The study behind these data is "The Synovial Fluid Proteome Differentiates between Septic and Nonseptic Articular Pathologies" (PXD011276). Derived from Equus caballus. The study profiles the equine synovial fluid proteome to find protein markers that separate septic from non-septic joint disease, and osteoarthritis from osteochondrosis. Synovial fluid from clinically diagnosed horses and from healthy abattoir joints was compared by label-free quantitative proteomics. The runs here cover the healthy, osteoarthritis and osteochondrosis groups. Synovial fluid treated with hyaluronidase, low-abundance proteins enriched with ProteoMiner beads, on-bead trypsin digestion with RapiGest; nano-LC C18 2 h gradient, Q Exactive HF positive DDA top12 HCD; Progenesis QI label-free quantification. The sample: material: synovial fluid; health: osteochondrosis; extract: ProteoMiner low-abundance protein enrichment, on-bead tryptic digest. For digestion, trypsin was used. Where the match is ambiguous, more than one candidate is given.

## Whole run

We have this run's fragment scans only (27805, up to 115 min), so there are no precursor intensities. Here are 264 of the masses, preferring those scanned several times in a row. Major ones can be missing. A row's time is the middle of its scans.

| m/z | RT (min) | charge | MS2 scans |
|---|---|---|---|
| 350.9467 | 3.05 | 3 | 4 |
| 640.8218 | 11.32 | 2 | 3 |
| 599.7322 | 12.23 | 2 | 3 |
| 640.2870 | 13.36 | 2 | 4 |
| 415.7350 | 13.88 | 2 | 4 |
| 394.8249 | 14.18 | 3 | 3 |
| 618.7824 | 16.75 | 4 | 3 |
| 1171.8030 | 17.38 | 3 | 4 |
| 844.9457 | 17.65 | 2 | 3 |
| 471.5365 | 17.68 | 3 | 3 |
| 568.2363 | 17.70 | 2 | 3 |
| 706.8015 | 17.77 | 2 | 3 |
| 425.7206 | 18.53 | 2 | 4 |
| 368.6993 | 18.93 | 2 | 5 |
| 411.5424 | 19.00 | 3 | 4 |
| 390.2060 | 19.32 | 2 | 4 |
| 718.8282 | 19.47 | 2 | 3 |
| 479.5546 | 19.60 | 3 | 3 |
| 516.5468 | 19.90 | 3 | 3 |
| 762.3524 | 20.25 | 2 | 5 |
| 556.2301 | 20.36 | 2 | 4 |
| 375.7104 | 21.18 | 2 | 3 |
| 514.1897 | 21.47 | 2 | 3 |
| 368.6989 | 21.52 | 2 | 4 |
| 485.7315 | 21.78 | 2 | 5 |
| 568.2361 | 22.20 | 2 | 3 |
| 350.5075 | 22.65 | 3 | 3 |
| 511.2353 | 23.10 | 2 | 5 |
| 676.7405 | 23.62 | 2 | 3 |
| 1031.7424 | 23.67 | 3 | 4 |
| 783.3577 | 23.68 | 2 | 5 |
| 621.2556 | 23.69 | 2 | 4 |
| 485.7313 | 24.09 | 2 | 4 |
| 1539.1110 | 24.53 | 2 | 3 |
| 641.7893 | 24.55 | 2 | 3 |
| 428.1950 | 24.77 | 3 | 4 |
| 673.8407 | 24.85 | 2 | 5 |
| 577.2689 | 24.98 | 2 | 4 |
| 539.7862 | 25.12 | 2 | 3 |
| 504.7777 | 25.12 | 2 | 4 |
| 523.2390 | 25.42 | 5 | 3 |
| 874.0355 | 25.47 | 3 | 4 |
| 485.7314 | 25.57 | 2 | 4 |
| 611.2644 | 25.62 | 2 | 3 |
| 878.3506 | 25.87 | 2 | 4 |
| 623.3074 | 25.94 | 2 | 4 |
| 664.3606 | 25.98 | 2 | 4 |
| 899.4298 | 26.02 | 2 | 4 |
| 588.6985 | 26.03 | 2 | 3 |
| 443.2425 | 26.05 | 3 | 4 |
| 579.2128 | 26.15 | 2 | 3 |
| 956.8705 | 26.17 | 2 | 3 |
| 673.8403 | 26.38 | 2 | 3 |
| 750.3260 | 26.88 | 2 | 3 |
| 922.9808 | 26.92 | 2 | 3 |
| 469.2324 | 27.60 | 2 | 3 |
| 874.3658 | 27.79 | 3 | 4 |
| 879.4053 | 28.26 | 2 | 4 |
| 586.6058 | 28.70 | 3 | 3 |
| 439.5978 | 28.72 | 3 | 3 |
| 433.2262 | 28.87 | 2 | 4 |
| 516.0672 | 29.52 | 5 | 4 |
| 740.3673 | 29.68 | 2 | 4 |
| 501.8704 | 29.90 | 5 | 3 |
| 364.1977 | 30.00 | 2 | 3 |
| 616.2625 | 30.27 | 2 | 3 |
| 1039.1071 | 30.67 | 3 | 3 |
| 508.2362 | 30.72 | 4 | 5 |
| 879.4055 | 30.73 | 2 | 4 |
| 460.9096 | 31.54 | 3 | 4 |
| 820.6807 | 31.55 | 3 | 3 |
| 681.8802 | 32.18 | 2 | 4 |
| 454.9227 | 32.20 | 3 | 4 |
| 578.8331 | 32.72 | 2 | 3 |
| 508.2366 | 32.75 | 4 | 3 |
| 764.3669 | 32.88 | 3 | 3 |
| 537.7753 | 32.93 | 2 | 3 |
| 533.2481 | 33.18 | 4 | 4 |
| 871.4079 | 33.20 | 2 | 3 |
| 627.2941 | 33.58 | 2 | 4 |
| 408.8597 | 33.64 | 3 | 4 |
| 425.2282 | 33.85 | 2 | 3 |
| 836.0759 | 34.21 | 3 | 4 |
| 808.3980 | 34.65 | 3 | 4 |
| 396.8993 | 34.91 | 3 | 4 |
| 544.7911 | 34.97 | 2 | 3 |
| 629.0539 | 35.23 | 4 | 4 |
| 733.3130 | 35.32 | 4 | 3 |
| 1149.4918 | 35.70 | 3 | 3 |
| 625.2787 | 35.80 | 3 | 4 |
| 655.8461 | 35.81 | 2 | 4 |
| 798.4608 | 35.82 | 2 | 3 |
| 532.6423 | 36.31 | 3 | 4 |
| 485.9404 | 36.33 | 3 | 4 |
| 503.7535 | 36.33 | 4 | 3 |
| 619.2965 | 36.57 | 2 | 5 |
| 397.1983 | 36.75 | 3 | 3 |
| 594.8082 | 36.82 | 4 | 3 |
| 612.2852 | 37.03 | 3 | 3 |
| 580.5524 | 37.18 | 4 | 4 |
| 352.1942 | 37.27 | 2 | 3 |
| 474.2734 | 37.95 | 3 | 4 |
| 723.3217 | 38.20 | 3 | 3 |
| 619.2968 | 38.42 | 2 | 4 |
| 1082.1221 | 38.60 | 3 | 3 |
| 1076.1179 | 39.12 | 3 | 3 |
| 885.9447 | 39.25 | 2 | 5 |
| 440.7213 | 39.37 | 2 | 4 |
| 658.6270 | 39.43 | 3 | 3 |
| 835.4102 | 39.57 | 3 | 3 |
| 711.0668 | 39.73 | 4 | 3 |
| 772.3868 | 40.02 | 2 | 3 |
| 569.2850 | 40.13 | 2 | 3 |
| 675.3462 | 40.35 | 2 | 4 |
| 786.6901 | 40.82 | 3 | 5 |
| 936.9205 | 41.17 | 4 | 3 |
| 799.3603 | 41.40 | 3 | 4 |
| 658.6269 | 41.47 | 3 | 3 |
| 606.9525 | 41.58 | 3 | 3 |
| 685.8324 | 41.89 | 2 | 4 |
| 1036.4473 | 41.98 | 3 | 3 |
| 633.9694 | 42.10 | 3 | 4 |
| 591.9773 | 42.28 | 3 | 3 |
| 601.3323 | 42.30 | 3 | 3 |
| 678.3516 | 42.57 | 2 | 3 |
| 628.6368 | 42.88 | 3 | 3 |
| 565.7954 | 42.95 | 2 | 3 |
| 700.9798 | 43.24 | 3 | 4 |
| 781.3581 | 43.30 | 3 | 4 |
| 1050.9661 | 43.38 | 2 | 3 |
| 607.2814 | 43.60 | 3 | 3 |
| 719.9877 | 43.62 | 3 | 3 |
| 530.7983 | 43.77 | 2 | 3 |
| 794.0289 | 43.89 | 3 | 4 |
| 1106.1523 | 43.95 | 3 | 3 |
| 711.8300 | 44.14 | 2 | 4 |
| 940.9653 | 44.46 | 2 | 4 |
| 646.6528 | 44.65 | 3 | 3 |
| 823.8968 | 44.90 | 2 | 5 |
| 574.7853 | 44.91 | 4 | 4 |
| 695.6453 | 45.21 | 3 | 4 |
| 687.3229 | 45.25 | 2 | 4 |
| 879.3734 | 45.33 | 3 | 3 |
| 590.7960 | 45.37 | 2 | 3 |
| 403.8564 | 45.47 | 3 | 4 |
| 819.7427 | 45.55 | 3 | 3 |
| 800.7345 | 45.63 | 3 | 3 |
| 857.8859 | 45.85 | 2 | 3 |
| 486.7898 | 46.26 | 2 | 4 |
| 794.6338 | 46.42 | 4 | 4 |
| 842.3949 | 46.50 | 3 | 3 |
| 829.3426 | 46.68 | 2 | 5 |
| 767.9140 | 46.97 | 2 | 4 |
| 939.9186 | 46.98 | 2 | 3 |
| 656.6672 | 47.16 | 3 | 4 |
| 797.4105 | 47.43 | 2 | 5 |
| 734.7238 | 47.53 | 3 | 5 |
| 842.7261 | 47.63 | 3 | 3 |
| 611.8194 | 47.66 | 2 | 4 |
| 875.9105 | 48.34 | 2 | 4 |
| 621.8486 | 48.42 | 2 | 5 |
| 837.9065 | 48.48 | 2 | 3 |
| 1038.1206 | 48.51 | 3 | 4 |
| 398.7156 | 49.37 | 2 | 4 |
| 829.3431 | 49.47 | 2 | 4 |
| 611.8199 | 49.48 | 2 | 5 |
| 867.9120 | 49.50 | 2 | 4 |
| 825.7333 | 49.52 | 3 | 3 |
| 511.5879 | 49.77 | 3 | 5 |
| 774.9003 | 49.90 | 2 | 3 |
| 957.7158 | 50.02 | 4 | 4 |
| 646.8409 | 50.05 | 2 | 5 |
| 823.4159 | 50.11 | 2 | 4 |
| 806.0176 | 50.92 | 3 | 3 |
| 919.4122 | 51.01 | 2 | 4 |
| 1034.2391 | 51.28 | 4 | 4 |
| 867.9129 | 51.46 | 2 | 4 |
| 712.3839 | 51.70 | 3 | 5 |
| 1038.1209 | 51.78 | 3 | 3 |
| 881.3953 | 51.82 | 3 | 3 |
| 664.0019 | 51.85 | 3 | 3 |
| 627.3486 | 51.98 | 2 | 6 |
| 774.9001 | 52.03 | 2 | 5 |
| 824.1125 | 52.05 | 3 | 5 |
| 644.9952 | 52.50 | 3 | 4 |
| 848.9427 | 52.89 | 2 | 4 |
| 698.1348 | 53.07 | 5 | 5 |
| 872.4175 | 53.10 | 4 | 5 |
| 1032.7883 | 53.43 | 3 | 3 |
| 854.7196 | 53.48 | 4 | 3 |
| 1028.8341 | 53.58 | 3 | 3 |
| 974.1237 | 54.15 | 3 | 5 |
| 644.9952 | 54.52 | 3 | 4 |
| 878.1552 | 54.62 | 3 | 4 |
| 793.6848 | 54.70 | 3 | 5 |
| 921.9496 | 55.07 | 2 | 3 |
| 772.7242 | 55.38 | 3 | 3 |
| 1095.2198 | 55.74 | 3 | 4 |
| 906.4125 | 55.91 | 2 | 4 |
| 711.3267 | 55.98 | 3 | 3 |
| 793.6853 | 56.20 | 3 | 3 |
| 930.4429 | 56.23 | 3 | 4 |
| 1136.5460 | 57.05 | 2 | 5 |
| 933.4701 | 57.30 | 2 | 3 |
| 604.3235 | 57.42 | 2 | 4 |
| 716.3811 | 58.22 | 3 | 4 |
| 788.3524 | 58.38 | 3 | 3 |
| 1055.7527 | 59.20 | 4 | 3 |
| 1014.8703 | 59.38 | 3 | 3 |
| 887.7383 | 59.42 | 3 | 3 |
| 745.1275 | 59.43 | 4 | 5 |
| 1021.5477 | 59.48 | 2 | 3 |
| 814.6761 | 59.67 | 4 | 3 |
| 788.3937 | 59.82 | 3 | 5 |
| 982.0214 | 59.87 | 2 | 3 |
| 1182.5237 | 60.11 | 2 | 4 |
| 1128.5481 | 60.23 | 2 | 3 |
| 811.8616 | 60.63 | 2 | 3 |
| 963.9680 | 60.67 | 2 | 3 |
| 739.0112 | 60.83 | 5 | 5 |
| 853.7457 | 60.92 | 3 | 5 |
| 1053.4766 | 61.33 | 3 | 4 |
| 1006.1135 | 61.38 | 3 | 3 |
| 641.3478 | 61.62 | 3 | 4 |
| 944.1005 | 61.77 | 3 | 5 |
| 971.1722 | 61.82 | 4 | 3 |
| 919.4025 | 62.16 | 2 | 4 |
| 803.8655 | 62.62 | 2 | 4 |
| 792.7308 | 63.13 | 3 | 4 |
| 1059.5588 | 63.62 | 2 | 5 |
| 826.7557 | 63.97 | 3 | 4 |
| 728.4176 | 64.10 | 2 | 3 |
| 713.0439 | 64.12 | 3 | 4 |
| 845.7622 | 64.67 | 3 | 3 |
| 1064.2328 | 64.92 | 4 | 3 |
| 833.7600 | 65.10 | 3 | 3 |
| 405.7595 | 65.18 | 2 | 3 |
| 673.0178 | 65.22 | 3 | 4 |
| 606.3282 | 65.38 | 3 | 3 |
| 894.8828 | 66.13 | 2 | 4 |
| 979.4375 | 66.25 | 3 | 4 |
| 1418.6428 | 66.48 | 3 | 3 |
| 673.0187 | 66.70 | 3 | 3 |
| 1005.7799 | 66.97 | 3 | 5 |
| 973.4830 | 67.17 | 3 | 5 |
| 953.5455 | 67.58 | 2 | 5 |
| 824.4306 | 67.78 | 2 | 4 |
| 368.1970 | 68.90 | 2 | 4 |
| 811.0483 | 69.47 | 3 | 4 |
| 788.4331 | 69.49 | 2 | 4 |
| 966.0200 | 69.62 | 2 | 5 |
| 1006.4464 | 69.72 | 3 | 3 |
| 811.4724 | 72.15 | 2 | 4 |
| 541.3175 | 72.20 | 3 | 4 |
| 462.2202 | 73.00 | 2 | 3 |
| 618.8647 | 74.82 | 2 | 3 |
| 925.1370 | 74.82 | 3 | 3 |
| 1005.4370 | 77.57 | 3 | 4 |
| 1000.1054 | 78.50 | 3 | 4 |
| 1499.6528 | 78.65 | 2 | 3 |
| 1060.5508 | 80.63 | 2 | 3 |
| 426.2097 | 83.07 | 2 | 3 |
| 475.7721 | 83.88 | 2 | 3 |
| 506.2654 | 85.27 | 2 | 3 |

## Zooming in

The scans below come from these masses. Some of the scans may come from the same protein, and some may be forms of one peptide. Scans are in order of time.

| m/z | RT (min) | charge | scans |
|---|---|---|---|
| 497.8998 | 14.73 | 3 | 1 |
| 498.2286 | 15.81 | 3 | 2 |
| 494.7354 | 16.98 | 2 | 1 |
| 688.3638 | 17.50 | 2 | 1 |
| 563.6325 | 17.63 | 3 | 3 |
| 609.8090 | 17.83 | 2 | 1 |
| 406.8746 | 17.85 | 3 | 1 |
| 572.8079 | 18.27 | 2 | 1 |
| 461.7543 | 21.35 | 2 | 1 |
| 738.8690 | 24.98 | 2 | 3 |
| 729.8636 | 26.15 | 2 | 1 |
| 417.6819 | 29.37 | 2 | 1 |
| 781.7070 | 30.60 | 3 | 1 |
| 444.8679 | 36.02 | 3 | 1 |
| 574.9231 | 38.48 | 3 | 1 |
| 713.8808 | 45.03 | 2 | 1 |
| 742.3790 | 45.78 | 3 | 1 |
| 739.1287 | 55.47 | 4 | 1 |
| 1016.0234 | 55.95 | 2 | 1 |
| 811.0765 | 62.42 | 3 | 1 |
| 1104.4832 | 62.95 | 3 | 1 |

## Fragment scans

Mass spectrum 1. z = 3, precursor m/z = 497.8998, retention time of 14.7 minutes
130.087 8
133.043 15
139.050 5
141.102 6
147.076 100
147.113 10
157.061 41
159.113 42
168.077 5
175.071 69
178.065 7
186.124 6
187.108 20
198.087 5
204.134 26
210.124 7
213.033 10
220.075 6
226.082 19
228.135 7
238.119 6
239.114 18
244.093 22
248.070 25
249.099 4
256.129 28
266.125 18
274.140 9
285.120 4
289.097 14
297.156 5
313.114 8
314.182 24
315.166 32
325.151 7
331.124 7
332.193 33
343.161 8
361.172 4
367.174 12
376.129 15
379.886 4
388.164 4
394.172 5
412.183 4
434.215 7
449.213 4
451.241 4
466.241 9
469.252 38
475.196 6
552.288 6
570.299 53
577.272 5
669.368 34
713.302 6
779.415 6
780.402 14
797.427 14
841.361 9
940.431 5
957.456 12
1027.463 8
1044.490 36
Putative peptide: SSSSVSC(cam)QVTHQGK - confident
Source protein: Immmunoglobulin lambda light chain variable region (IGL, A0A0A1E981)
Annotated peaks: y1 = 147.113, y2 = 204.134, y3 = 332.193, y4 = 469.252, y5 = 570.299, y6 = 669.368, y7 = 797.427, y8 = 957.456, y9 = 1044.490, b2 = 175.071, y1-NH3 = 130.087, y2-H2O = 186.124, y2-NH3 = 187.108, y3-H2O = 314.182, y3-NH3 = 315.166, y4-H2O = 451.241, y5-H2O = 552.288, y7-H2O = 779.415, y7-NH3 = 780.402, y8-NH3 = 940.431, y9-NH3 = 1027.463, b2-H2O = 157.061, b3-H2O = 244.093, b4-H2O = 331.124, a2 = 147.076, internal SC(cam)-CO = 220.075, internal QV = 228.135, internal TH = 239.114, internal SC(cam) = 248.070, internal SSV-H2O = 256.129, internal HQ = 266.125, internal SSV = 274.140, internal C(cam)Q = 289.097, internal SSSV = 361.172, internal THQ = 367.174, internal SC(cam)Q = 376.129, internal C(cam)QV = 388.164, internal QVTH = 466.241, internal VSC(cam)Q = 475.196, C(cam) immonium = 133.043

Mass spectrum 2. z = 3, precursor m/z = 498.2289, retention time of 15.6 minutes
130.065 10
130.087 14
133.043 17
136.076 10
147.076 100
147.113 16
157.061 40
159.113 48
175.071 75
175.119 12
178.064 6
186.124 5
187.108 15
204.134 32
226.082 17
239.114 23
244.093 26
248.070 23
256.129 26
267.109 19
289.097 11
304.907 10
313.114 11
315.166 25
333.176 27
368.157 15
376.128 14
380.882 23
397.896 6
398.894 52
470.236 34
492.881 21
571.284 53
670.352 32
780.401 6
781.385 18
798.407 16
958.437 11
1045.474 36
Relative to scan 1, the neutral mass is about 0.99 Da heavier. The peaks in common include scan 1's b2, y1 and y2. Moved by the same mass: scan 1's y3 to 333.176, y4 to 470.236, y5 to 571.284, y6 to 670.352, y7 to 798.407.
Putative peptide: SSSSVSC(cam)QVTHQ(deam)GK - confident
Source protein: Immmunoglobulin lambda light chain variable region (IGL, A0A0A1E981)
Annotated peaks: y1 = 147.113, y2 = 204.134, y3 = 333.176, y4 = 470.236, y5 = 571.284, y6 = 670.352, y7 = 798.407, y8 = 958.437, y9 = 1045.474, b2 = 175.071, y1-NH3 = 130.087, y2-H2O = 186.124, y2-NH3 = 187.108, y3-H2O = 315.166, y7-H2O = 780.401, y7-NH3 = 781.385, b2-H2O = 157.061, b3-H2O = 244.093, a2 = 147.076, internal TH = 239.114, internal SC(cam) = 248.070, internal HQ(deam) = 267.109, internal C(cam)Q = 289.097, internal THQ(deam) = 368.157, internal SC(cam)Q = 376.128, C(cam) immonium = 133.043

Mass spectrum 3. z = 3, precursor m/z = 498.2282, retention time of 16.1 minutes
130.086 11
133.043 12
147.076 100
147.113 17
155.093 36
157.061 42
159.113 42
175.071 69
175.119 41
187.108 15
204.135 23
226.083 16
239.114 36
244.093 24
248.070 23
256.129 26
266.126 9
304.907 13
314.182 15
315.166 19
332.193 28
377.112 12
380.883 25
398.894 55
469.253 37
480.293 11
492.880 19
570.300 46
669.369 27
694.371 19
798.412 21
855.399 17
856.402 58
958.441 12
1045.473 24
The same precursor as scan 2 and at about the same time. A modification may sit on another residue here, which would move the fragments between the two sites. Shared peaks include scan 2's b2, y1, y2, y7, y8 and y9.
Putative peptide: SSSSVSC(cam)Q(deam)VTHQGK - confident
Source protein: Immmunoglobulin lambda light chain variable region (IGL, A0A0A1E981)
Annotated peaks: y1 = 147.113, y2 = 204.135, y3 = 332.193, y4 = 469.253, y5 = 570.300, y6 = 669.369, y7 = 798.412, y8 = 958.441, y9 = 1045.473, b2 = 175.071, y1-NH3 = 130.086, y2-NH3 = 187.108, y3-H2O = 314.182, y3-NH3 = 315.166, b2-H2O = 157.061, b3-H2O = 244.093, a2 = 147.076, internal TH = 239.114, internal SC(cam) = 248.070, internal HQ = 266.126, internal SC(cam)Q(deam) = 377.112, C(cam) immonium = 133.043

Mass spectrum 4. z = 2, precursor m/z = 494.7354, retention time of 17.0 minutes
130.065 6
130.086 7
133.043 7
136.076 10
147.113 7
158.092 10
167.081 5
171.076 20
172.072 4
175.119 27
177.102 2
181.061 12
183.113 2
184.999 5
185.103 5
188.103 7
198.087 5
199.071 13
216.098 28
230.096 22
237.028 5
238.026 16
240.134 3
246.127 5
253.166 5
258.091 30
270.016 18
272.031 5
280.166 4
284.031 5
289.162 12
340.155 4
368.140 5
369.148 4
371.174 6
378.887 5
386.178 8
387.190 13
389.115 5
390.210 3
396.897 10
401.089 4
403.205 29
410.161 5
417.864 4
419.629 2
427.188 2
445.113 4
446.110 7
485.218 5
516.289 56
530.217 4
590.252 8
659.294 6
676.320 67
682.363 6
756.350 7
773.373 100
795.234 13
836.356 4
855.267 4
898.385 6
Putative peptide: TNPC(cam)LNGGR - confident
Source protein: Coagulation factor XII (F12, F7DGR1)
Annotated peaks: y1 = 175.119, y3 = 289.162, y4 = 403.205, y5 = 516.289, y6 = 676.320, y7 = 773.373, y7^2 = 387.190, b2 = 216.098, y1-NH3 = 158.092, y4-NH3 = 386.178, y6-NH3 = 659.294, y7-NH3 = 756.350, b2-H2O = 198.087, b2-NH3 = 199.071, a2 = 188.103, internal NG = 172.072, internal PC(cam)-CO = 230.096, internal PC(cam) = 258.091, internal PC(cam)L = 371.174, internal NPC(cam)L = 485.218, C(cam) immonium = 133.043

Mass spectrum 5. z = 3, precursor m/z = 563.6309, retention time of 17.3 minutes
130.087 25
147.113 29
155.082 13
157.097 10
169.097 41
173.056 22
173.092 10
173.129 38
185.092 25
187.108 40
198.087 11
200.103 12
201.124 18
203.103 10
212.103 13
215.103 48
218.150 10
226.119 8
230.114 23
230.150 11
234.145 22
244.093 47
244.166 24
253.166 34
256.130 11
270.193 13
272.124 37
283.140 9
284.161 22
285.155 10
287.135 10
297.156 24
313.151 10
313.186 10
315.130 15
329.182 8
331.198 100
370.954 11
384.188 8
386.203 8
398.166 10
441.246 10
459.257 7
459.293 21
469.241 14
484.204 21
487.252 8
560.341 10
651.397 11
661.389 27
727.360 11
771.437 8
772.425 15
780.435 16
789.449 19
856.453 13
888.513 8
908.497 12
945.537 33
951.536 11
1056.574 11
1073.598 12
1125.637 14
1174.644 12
Putative peptide: VN(deam)GAATTQGVQTTKPSK - probable
Source protein: Immmunoglobulin lambda light chain variable region (IGL, A0A0A1E981)
Annotated peaks: y1 = 147.113, y2 = 234.145, y3 = 331.198, y4 = 459.293, y4^2 = 230.150, y5 = 560.341, y6 = 661.389, y7 = 789.449, y8 = 888.513, y9 = 945.537, y10 = 1073.598, y11 = 1174.644, b2 = 215.103, b3 = 272.124, y1-NH3 = 130.087, y3-H2O = 313.186, y3-H2O^2 = 157.097, y7-H2O = 771.437, y7-NH3 = 772.425, y10-NH3 = 1056.574, a2 = 187.108, internal AT-H2O = 155.082, internal N(deam)G = 173.056, internal AT = 173.092, internal PS = 185.092, internal GAA = 200.103, internal TT = 203.103, internal TQ-H2O = 212.103, internal TQ = 230.114, internal N(deam)GA = 244.093, internal QGV = 285.155, internal TQG = 287.135, internal N(deam)GAA = 315.130, internal VQT = 329.182, internal TQGV = 386.203, internal QTTK = 459.257

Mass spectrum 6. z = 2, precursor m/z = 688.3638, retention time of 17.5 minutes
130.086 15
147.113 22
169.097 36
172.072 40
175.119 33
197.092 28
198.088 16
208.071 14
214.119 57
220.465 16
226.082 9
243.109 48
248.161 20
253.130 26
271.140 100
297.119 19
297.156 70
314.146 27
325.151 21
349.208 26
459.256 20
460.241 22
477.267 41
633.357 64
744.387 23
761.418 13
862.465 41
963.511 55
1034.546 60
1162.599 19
Putative peptide: VNGAATTQGVQTTK - confident
Source protein: Immmunoglobulin lambda light chain variable region (IGL, A0A0A1E981)
Annotated peaks: y1 = 147.113, y2 = 248.161, y3 = 349.208, y4 = 477.267, y6 = 633.357, y7 = 761.418, y8 = 862.465, y9 = 963.511, y10 = 1034.546, y12 = 1162.599, b2 = 214.119, b3 = 271.140, y1-NH3 = 130.086, y4-H2O = 459.256, y4-NH3 = 460.241, y7-NH3 = 744.387, b2-NH3 = 197.092, b3-H2O = 253.130, b4-NH3 = 325.151, internal NG = 172.072, internal NGA = 243.109, internal NGAA = 314.146

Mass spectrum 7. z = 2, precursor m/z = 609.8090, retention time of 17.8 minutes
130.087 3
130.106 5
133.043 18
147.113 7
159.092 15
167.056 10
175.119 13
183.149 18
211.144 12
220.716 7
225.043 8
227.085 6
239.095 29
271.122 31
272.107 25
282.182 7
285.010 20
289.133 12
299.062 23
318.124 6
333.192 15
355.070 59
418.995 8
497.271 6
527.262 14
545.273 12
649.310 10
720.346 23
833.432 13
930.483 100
Putative peptide: C(cam)KPLASQVC(cam)R - confident
Source protein: Coagulation factor XII (F12, F7DGR1)
Annotated peaks: y1 = 175.119, y5 = 649.310, y6 = 720.346, y7 = 833.432, y8 = 930.483, b2 = 289.133, y2-NH3 = 318.124, b2-H2O = 271.122, b2-NH3 = 272.107, a1 = 133.043, internal PL-CO = 183.149, internal PL = 211.144, internal PLA = 282.182, internal PLASQ = 497.271

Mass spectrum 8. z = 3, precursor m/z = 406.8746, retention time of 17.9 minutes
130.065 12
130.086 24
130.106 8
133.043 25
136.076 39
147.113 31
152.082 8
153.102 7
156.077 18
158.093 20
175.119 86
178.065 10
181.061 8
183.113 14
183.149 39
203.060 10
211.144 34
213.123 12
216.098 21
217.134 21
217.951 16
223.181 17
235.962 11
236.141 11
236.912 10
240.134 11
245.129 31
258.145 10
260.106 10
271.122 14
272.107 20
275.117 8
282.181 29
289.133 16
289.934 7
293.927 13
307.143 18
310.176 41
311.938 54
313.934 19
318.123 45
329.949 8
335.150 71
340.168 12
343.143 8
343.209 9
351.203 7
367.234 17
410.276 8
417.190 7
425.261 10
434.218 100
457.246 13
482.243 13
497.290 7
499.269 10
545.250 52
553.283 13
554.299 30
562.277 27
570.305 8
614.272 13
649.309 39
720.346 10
The same neutral mass as scan 7, in a different charge state and at about the same time. The peaks in common include scan 7's b2, y1, y5 and y6.
Putative peptide: C(cam)KPLASQVC(cam)R - confident
Source protein: Coagulation factor XII (F12, F7DGR1)
Annotated peaks: y1 = 175.119, y2 = 335.150, y3 = 434.218, y4 = 562.277, y5 = 649.309, y6 = 720.346, b2 = 289.133, b4 = 499.269, b5 = 570.305, y1-NH3 = 158.093, y2-NH3 = 318.123, y3-NH3 = 417.190, y4-NH3 = 545.250, b2-H2O = 271.122, b2-NH3 = 272.107, b4-NH3 = 482.243, b5-NH3 = 553.283, a1 = 133.043, internal PL-CO = 183.149, internal PL = 211.144, internal SQ = 216.098, internal VC(cam) = 260.106, internal PLA = 282.181, internal KPLA = 410.276

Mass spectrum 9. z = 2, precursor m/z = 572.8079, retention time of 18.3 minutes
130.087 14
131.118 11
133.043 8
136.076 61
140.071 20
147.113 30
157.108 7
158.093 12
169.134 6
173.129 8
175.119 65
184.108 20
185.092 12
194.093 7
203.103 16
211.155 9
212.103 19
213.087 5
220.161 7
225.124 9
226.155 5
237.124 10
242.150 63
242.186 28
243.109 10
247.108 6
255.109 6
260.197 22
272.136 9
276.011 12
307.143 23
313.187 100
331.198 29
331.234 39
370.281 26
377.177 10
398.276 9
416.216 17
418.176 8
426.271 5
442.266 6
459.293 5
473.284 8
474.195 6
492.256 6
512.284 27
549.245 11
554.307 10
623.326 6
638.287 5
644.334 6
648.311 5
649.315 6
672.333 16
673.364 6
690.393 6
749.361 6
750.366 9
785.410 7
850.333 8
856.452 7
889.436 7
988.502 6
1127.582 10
Putative peptide: RVSEAELANR - probable
Source protein: Fibulin-2 (FBLN2, F6YCN2)
Annotated peaks: y1 = 175.119, y4 = 473.284, y6 = 673.364, y8 = 889.436, y9 = 988.502, b6 = 672.333, b7 = 785.410, b8 = 856.452, y1-H2O = 157.108, y1-NH3 = 158.093, y2-NH3 = 272.136, a6 = 644.334

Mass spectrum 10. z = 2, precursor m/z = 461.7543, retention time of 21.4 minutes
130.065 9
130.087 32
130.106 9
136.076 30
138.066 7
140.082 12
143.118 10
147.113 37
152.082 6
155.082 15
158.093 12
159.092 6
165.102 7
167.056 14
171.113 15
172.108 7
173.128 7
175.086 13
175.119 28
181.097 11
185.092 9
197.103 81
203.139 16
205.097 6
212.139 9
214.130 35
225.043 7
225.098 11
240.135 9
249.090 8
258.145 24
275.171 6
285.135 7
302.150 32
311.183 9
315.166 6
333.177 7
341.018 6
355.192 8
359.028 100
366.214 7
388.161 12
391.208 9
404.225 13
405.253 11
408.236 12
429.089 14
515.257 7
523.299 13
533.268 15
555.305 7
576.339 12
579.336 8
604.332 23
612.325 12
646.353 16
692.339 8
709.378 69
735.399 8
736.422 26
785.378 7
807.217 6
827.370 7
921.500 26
Putative peptide: GRPGPRPW - probable
Source protein: Coagulation factor XII (F12, F7DGR1)
Annotated peaks: y1 = 205.097, y2 = 302.150, y4 = 555.305, y5 = 612.325, y6 = 709.378, y6^2 = 355.192, b2 = 214.130, b3 = 311.183, b2-NH3 = 197.103, b6-NH3 = 604.332, internal RPGP = 408.236, W immonium = 159.092

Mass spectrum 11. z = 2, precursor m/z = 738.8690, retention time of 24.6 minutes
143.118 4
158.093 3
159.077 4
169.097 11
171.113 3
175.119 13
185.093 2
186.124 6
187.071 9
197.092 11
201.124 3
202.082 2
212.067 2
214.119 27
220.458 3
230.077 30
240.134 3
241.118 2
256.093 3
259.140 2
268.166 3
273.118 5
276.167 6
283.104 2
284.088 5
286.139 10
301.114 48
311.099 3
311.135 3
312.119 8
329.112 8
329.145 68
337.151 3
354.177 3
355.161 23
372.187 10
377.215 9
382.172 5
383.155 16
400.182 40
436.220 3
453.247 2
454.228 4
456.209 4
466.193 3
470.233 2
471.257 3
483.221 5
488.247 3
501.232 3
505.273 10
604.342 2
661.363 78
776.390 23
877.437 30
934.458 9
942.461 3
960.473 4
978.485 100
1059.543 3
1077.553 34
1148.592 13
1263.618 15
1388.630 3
Putative peptide: VNDAVTTDGVQTTR - confident
Source protein: a variant or close relative of Immmunoglobulin lambda light chain variable region (IGL, A0A0A1E981)
Annotated peaks: y1 = 175.119, y2 = 276.167, y3 = 377.215, y4 = 505.273, y5 = 604.342, y6 = 661.363, y7 = 776.390, y8 = 877.437, y9 = 978.485, y10 = 1077.553, y11 = 1148.592, y12 = 1263.618, b2 = 214.119, b3 = 329.145, b4 = 400.182, y1-NH3 = 158.093, y2-NH3 = 259.140, y4-NH3 = 488.247, y9-H2O = 960.473, y10-H2O = 1059.543, b2-NH3 = 197.092, b3-H2O = 311.135, b3-NH3 = 312.119, b4-H2O = 382.172, b4-NH3 = 383.155, a2 = 186.124, a4 = 372.187, internal AV-CO = 143.118, internal DA-CO = 159.077, internal AV = 171.113, internal DA = 187.071, internal VT = 201.124, internal ND-CO = 202.082, internal ND = 230.077, internal DAV = 286.139, internal NDA = 301.114

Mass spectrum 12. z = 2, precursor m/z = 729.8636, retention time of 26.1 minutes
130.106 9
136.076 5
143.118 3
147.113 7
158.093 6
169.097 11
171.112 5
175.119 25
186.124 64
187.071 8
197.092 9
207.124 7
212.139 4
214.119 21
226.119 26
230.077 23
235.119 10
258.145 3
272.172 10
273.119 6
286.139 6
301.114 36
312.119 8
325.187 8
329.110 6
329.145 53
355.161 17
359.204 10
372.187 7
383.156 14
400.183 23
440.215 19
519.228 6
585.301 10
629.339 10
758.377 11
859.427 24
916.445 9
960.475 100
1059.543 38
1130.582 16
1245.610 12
Putative peptide: VNDAVTTDGVQT(-h2o)TR - possible; VNDAVTTDGVQTT(-h2o)R - possible; VNDAVTTD(-h2o)GVQTTR - unlikely
Source protein: a variant or close relative of Immmunoglobulin lambda light chain variable region (IGL, A0A0A1E981)
Annotated peaks, assuming the first: y1 = 175.119, y3 = 359.204, y7 = 758.377, y8 = 859.427, y9 = 960.475, y10 = 1059.543, y11 = 1130.582, y12 = 1245.610, b2 = 214.119, b3 = 329.145, b4 = 400.183, y1-NH3 = 158.093, b2-NH3 = 197.092, b3-NH3 = 312.119, b4-NH3 = 383.156, a2 = 186.124, a4 = 372.187, internal AV-CO = 143.118, internal AV = 171.112, internal DA = 187.071, internal ND = 230.077, internal DAV = 286.139, internal NDA = 301.114

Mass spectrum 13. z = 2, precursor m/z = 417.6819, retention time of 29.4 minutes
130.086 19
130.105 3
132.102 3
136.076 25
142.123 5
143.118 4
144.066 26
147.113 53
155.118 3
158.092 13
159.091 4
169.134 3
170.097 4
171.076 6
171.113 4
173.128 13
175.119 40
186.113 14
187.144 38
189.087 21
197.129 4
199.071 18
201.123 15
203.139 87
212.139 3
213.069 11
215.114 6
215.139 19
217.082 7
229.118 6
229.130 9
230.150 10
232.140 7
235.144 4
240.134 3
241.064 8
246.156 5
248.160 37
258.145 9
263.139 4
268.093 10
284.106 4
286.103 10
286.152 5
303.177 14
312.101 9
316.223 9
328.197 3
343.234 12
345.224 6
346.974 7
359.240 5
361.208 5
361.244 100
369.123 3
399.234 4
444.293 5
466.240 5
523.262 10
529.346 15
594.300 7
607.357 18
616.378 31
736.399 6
Putative peptide: C(pyrocam)PAGYAGR - likely
Source protein: Coagulation factor XII (F12, F7DGR1), if the peptide is right
Annotated peaks: y1 = 175.119, y2 = 232.140, y3 = 303.177, y4 = 466.240, y5 = 523.262, y6 = 594.300, b2 = 241.064, b3 = 312.101, b4 = 369.123, y1-NH3 = 158.092, y2-NH3 = 215.114, y3-NH3 = 286.152, a2 = 213.069, a3 = 284.106, Y immonium = 136.076

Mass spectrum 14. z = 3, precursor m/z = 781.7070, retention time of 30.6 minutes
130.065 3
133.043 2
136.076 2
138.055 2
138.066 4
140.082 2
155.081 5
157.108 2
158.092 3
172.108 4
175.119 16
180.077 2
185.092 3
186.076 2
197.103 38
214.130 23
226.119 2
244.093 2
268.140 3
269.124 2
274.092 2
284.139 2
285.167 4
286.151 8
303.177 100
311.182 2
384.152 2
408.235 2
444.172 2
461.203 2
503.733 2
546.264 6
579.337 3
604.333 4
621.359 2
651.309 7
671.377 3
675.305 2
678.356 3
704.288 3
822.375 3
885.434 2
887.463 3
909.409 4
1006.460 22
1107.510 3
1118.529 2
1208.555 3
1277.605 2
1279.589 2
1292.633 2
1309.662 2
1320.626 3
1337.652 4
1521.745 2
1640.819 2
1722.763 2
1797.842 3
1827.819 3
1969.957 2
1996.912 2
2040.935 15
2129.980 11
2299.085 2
Compared with scan 10, this peptide measures about 1420.61 Da heavier. The peaks in common include that scan's b2 and b3. Moved by the same mass: that scan's y2 to 1722.763 (y14 here), y6 to 2129.980 (y18 here).
Putative peptide: GRPGPRPWC(cam)ATTPSFEQDQR - confident
Source protein: Coagulation factor XII (F12, F7DGR1)
Annotated peaks: y1 = 175.119, y2 = 303.177, y4 = 546.264, y5 = 675.305, y6 = 822.375, y7 = 909.409, y8 = 1006.460, y8^2 = 503.733, y9 = 1107.510, y10 = 1208.555, y11 = 1279.589, y14 = 1722.763, y18 = 2129.980, b2 = 214.130, b3 = 311.182, b6 = 621.359, b12 = 1337.652, b14 = 1521.745, b16 = 1797.842, b18 = 2040.935, y1-H2O = 157.108, y1-NH3 = 158.092, y2-H2O = 285.167, y2-NH3 = 286.151, b2-NH3 = 197.103, b6-NH3 = 604.333, b8-NH3 = 887.463, b10-NH3 = 1118.529, b12-NH3 = 1320.626, a12 = 1309.662, internal PG = 155.081, internal PS = 185.092, internal QD = 244.093, internal PW = 284.139, internal RPGP = 408.235, internal PWC(cam) = 444.172, internal PSFE = 461.203, internal PSFEQD = 704.288, C(cam) immonium = 133.043

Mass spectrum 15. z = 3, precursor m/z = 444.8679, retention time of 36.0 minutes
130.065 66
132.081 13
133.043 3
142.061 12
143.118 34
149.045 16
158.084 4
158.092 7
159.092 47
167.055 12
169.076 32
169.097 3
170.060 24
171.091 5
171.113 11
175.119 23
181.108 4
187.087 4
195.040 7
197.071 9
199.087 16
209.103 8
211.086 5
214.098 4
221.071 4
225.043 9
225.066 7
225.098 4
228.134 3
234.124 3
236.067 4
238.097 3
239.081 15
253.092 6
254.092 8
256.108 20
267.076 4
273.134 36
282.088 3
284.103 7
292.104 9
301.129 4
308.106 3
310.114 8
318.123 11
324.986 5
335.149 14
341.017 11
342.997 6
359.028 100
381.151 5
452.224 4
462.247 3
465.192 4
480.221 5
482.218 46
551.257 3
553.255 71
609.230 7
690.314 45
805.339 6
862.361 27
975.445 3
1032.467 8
Putative peptide: NWGLGDHAFC(cam)R - confident
Source protein: Coagulation factor XII (F12, F7DGR1)
Annotated peaks: y1 = 175.119, y2 = 335.149, y3 = 482.218, y4 = 553.255, y5 = 690.314, y6 = 805.339, y7 = 862.361, y8 = 975.445, y9 = 1032.467, b2 = 301.129, y1-NH3 = 158.092, y2-NH3 = 318.123, y3-NH3 = 465.192, b2-NH3 = 284.103, a2 = 273.134, internal GLG = 228.134, internal GDH = 310.114, internal GDHA = 381.151, C(cam) immonium = 133.043, W immonium = 159.092

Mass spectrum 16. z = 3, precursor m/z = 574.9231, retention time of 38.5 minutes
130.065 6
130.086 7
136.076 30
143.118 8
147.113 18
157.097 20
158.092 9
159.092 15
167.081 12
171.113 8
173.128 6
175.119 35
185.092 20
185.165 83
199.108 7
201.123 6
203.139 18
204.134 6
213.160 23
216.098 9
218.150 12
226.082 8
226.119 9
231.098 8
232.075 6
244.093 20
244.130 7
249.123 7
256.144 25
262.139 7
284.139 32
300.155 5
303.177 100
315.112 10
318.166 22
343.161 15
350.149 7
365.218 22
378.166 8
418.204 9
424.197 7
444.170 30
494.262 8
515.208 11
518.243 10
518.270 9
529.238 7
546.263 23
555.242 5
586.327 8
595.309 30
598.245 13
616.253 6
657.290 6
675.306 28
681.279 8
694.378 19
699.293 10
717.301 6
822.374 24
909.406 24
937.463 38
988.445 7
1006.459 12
Against scan 14, this peptide measures about 620.35 Da lighter. The peaks in common include scan 14's y1, y2, y4, y5, y6, y7 and y8. Moved by the same mass: scan 14's b12 to 717.301 (b6 here).
Putative peptide: PWC(cam)ATTPSFEQDQR - confident
Source protein: Coagulation factor XII (F12, F7DGR1)
Annotated peaks: y1 = 175.119, y2 = 303.177, y3 = 418.204, y4 = 546.263, y5 = 675.306, y6 = 822.374, y7 = 909.406, y8 = 1006.459, b2 = 284.139, b3 = 444.170, b4 = 515.208, b5 = 616.253, b6 = 717.301, y1-NH3 = 158.092, y4-NH3 = 529.238, y5-H2O = 657.290, y8-H2O = 988.445, b5-H2O = 598.245, b6-H2O = 699.293, a2 = 256.144, internal PS-CO = 157.097, internal PS-H2O = 167.081, internal TP-CO = 171.113, internal PS = 185.092, internal TP = 199.108, internal QD-CO = 216.098, internal C(cam)A = 232.075, internal QD = 244.093, internal TTP = 300.155, W immonium = 159.092

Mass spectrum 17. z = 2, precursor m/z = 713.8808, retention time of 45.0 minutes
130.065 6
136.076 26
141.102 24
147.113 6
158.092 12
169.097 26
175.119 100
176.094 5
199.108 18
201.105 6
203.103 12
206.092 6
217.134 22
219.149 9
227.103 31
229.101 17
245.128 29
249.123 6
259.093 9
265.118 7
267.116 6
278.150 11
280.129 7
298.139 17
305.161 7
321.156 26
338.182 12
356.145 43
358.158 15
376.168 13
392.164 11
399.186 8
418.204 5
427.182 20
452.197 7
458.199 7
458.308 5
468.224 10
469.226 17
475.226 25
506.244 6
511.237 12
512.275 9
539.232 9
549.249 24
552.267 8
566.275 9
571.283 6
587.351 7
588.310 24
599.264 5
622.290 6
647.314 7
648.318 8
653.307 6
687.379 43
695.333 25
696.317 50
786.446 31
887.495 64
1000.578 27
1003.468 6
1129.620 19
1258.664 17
Putative peptide: APEELTVVLGQDR - confident
Source protein: Coagulation factor XII (F12, F7DGR1)
Annotated peaks: y1 = 175.119, y3 = 418.204, y4 = 475.226, y5 = 588.310, y6 = 687.379, y7 = 786.446, y8 = 887.495, y9 = 1000.578, y10 = 1129.620, y11 = 1258.664, b2 = 169.097, b3 = 298.139, b4 = 427.182, y1-NH3 = 158.092, y4-NH3 = 458.199, y5-NH3 = 571.283, b3-H2O = 280.129, a2 = 141.102, a4 = 399.186, internal PE-CO = 199.108, internal PE = 227.103, internal EE = 259.093, internal PEE = 356.145, internal PEEL = 469.226

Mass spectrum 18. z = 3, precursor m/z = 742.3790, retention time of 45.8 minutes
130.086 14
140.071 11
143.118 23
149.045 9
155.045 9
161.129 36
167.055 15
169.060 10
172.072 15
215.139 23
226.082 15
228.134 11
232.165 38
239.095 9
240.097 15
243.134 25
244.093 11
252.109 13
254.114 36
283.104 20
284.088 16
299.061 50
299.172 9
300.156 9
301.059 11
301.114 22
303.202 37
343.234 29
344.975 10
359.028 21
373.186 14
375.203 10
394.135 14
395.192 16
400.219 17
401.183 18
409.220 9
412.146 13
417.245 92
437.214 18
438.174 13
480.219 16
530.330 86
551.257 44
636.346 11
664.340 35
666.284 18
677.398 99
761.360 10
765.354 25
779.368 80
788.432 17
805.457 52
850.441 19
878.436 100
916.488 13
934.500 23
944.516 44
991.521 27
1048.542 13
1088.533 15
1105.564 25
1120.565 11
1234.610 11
Putative peptide: no reliable match

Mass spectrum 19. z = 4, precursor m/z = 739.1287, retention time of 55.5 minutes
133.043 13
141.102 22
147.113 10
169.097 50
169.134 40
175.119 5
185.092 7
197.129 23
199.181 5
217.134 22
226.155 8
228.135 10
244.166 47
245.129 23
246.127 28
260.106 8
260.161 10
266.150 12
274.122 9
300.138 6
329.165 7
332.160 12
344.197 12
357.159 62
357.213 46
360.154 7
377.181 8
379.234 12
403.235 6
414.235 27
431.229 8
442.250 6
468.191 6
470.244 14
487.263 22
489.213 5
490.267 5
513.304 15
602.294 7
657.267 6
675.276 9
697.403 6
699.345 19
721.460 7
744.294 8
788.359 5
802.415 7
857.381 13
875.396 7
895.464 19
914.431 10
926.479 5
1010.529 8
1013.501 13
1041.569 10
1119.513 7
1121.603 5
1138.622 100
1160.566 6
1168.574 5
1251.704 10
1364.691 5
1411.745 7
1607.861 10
Putative peptide: ADGSC(cam)ALLSPFVQPVC(cam)LPSSAVRPAEPK - probable
Source protein: Coagulation factor XII (F12, F7DGR1)
Annotated peaks: y1 = 147.113, y2 = 244.166, y6 = 697.403, y10 = 1041.569, y11 = 1138.622, y12 = 1251.704, y13 = 1411.745, y15 = 1607.861, b7 = 675.276, b8 = 788.359, b9 = 875.396, b11 = 1119.513, y2-H2O = 226.155, y11-NH3 = 1121.603, b7-H2O = 657.267, b9-H2O = 857.381, internal SPF = 332.160, internal PFV = 344.197, internal PVC(cam) = 357.159, internal SPFV = 431.229, internal PVC(cam)L = 470.244, C(cam) immonium = 133.043

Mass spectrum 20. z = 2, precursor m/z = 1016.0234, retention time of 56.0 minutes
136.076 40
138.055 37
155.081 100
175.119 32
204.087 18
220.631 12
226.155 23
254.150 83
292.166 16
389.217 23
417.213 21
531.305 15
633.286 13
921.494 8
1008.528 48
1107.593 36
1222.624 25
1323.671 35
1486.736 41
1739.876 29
Putative peptide: YKPGVYTDVSNYLGWIR - confident
Source protein: Coagulation factor XII (F12, F7DGR1)
Annotated peaks: y1 = 175.119, y4 = 531.305, y7 = 921.494, y8 = 1008.528, y9 = 1107.593, y10 = 1222.624, y11 = 1323.671, y12 = 1486.736, y15 = 1739.876, b2 = 292.166, b3 = 389.217, internal PG = 155.081, internal KP = 226.155, internal PGV = 254.150, internal PGVY = 417.213, internal PGVYTD = 633.286, Y immonium = 136.076

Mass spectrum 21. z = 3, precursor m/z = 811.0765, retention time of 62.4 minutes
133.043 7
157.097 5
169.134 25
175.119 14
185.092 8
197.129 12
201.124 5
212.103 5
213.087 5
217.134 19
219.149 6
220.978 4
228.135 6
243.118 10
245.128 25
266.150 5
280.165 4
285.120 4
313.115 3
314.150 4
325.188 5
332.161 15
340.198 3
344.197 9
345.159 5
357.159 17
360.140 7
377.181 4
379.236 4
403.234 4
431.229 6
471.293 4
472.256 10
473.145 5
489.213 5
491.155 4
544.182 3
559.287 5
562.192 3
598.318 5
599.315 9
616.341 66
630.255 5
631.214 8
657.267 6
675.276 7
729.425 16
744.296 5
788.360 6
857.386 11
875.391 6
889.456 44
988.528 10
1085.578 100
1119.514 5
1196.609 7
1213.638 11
Relative to scan 19, this peptide measures about 522.28 Da lighter. Shared peaks include that scan's b7, b8, b9 and b11. Shifted by that mass: that scan's y6 to 175.119 (y1 here), y11 to 616.341 (y6 here), y12 to 729.425 (y7 here), y13 to 889.456 (y8 here), y15 to 1085.578 (y10 here).
Putative peptide: ADGSC(cam)ALLSPFVQPVC(cam)LPSSAVR - confident
Source protein: Coagulation factor XII (F12, F7DGR1)
Annotated peaks: y1 = 175.119, y6 = 616.341, y7 = 729.425, y8 = 889.456, y9 = 988.528, y10 = 1085.578, y11 = 1213.638, b5 = 491.155, b6 = 562.192, b7 = 675.276, b8 = 788.360, b9 = 875.391, b11 = 1119.514, y6-NH3 = 599.315, y11-NH3 = 1196.609, y11-H2O^2 = 598.318, b4-H2O = 313.115, b5-H2O = 473.145, b6-H2O = 544.182, b7-H2O = 657.267, b9-H2O = 857.386, internal SP-CO = 157.097, internal PV-CO = 169.134, internal SP = 185.092, internal PV = 197.129, internal LS = 201.124, internal PF-CO = 217.134, internal VQ = 228.135, internal PF = 245.128, internal SPF-H2O = 314.150, internal VQP = 325.188, internal SPF = 332.161, internal PFV = 344.197, internal C(cam)AL = 345.159, internal PVC(cam) = 357.159, internal SPFV = 431.229, internal PFVQ = 472.256, C(cam) immonium = 133.043

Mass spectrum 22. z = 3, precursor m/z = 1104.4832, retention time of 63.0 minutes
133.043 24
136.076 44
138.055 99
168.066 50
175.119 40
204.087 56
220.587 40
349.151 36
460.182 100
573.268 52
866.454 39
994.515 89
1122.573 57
Putative peptide: (pyro)-QGYQLAEDGHTC(cam)TDIDEC(cam)IQGAGILC(cam)TFR - possible
Source protein: Fibulin-2 (FBLN2, F6YCN2), if the peptide is right
Annotated peaks: y1 = 175.119, y7 = 866.454, y9 = 994.515, y10 = 1122.573, b4 = 460.182, b5 = 573.268, internal GYQ = 349.151, C(cam) immonium = 133.043, Y immonium = 136.076

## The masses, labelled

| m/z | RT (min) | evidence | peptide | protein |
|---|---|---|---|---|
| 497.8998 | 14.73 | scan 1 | SSSSVSC(cam)QVTHQGK | IGL |
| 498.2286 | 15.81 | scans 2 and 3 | SSSSVSC(cam)Q(deam)VTHQGK | IGL |
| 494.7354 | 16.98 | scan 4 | TNPC(cam)LNGGR | F12 |
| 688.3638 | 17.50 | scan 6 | VNGAATTQGVQTTK | IGL |
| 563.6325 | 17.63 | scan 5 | VN(deam)GAATTQGVQTTKPSK | IGL |
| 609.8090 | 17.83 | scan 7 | C(cam)KPLASQVC(cam)R | F12 |
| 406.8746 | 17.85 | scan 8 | C(cam)KPLASQVC(cam)R | F12 |
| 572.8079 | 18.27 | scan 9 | RVSEAELANR | FBLN2 |
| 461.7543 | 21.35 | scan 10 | GRPGPRPW | F12 |
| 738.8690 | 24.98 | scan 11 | VNDAVTTDGVQTTR | a variant or close relative of IGL |
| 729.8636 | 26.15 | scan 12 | VNDAVTTDGVQT(-h2o)TR (site uncertain) | a variant or close relative of IGL |
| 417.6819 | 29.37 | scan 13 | C(pyrocam)PAGYAGR (uncertain) | F12, if the peptide is right |
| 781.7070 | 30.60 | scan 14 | GRPGPRPWC(cam)ATTPSFEQDQR | F12 |
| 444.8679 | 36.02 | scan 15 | NWGLGDHAFC(cam)R | F12 |
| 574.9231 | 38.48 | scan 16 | PWC(cam)ATTPSFEQDQR | F12 |
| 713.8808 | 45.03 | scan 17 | APEELTVVLGQDR | F12 |
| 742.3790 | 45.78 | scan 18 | no label | - |
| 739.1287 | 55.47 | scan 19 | ADGSC(cam)ALLSPFVQPVC(cam)LPSSAVRPAEPK | F12 |
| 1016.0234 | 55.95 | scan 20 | YKPGVYTDVSNYLGWIR | F12 |
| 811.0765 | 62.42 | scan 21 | ADGSC(cam)ALLSPFVQPVC(cam)LPSSAVR | F12 |
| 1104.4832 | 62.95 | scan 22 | (pyro)-QGYQLAEDGHTC(cam)TDIDEC(cam)IQGAGILC(cam)TFR (uncertain) | FBLN2, if the peptide is right |

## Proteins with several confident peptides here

- Scans 1, 2, 3, 5, 6, 11 and 12: 4 peptides of Immmunoglobulin lambda light chain variable region (IGL, A0A0A1E981) or of its close relatives.
- Scans 4, 7, 8, 10, 14, 15, 16, 17, 19, 20 and 21: 10 peptides of Coagulation factor XII (F12, F7DGR1). These scans cover residues 65-84, 170-188, 257-267, 417-429, 469-496 and 594-610 of its 615 residues. Scan 13 may belong here too.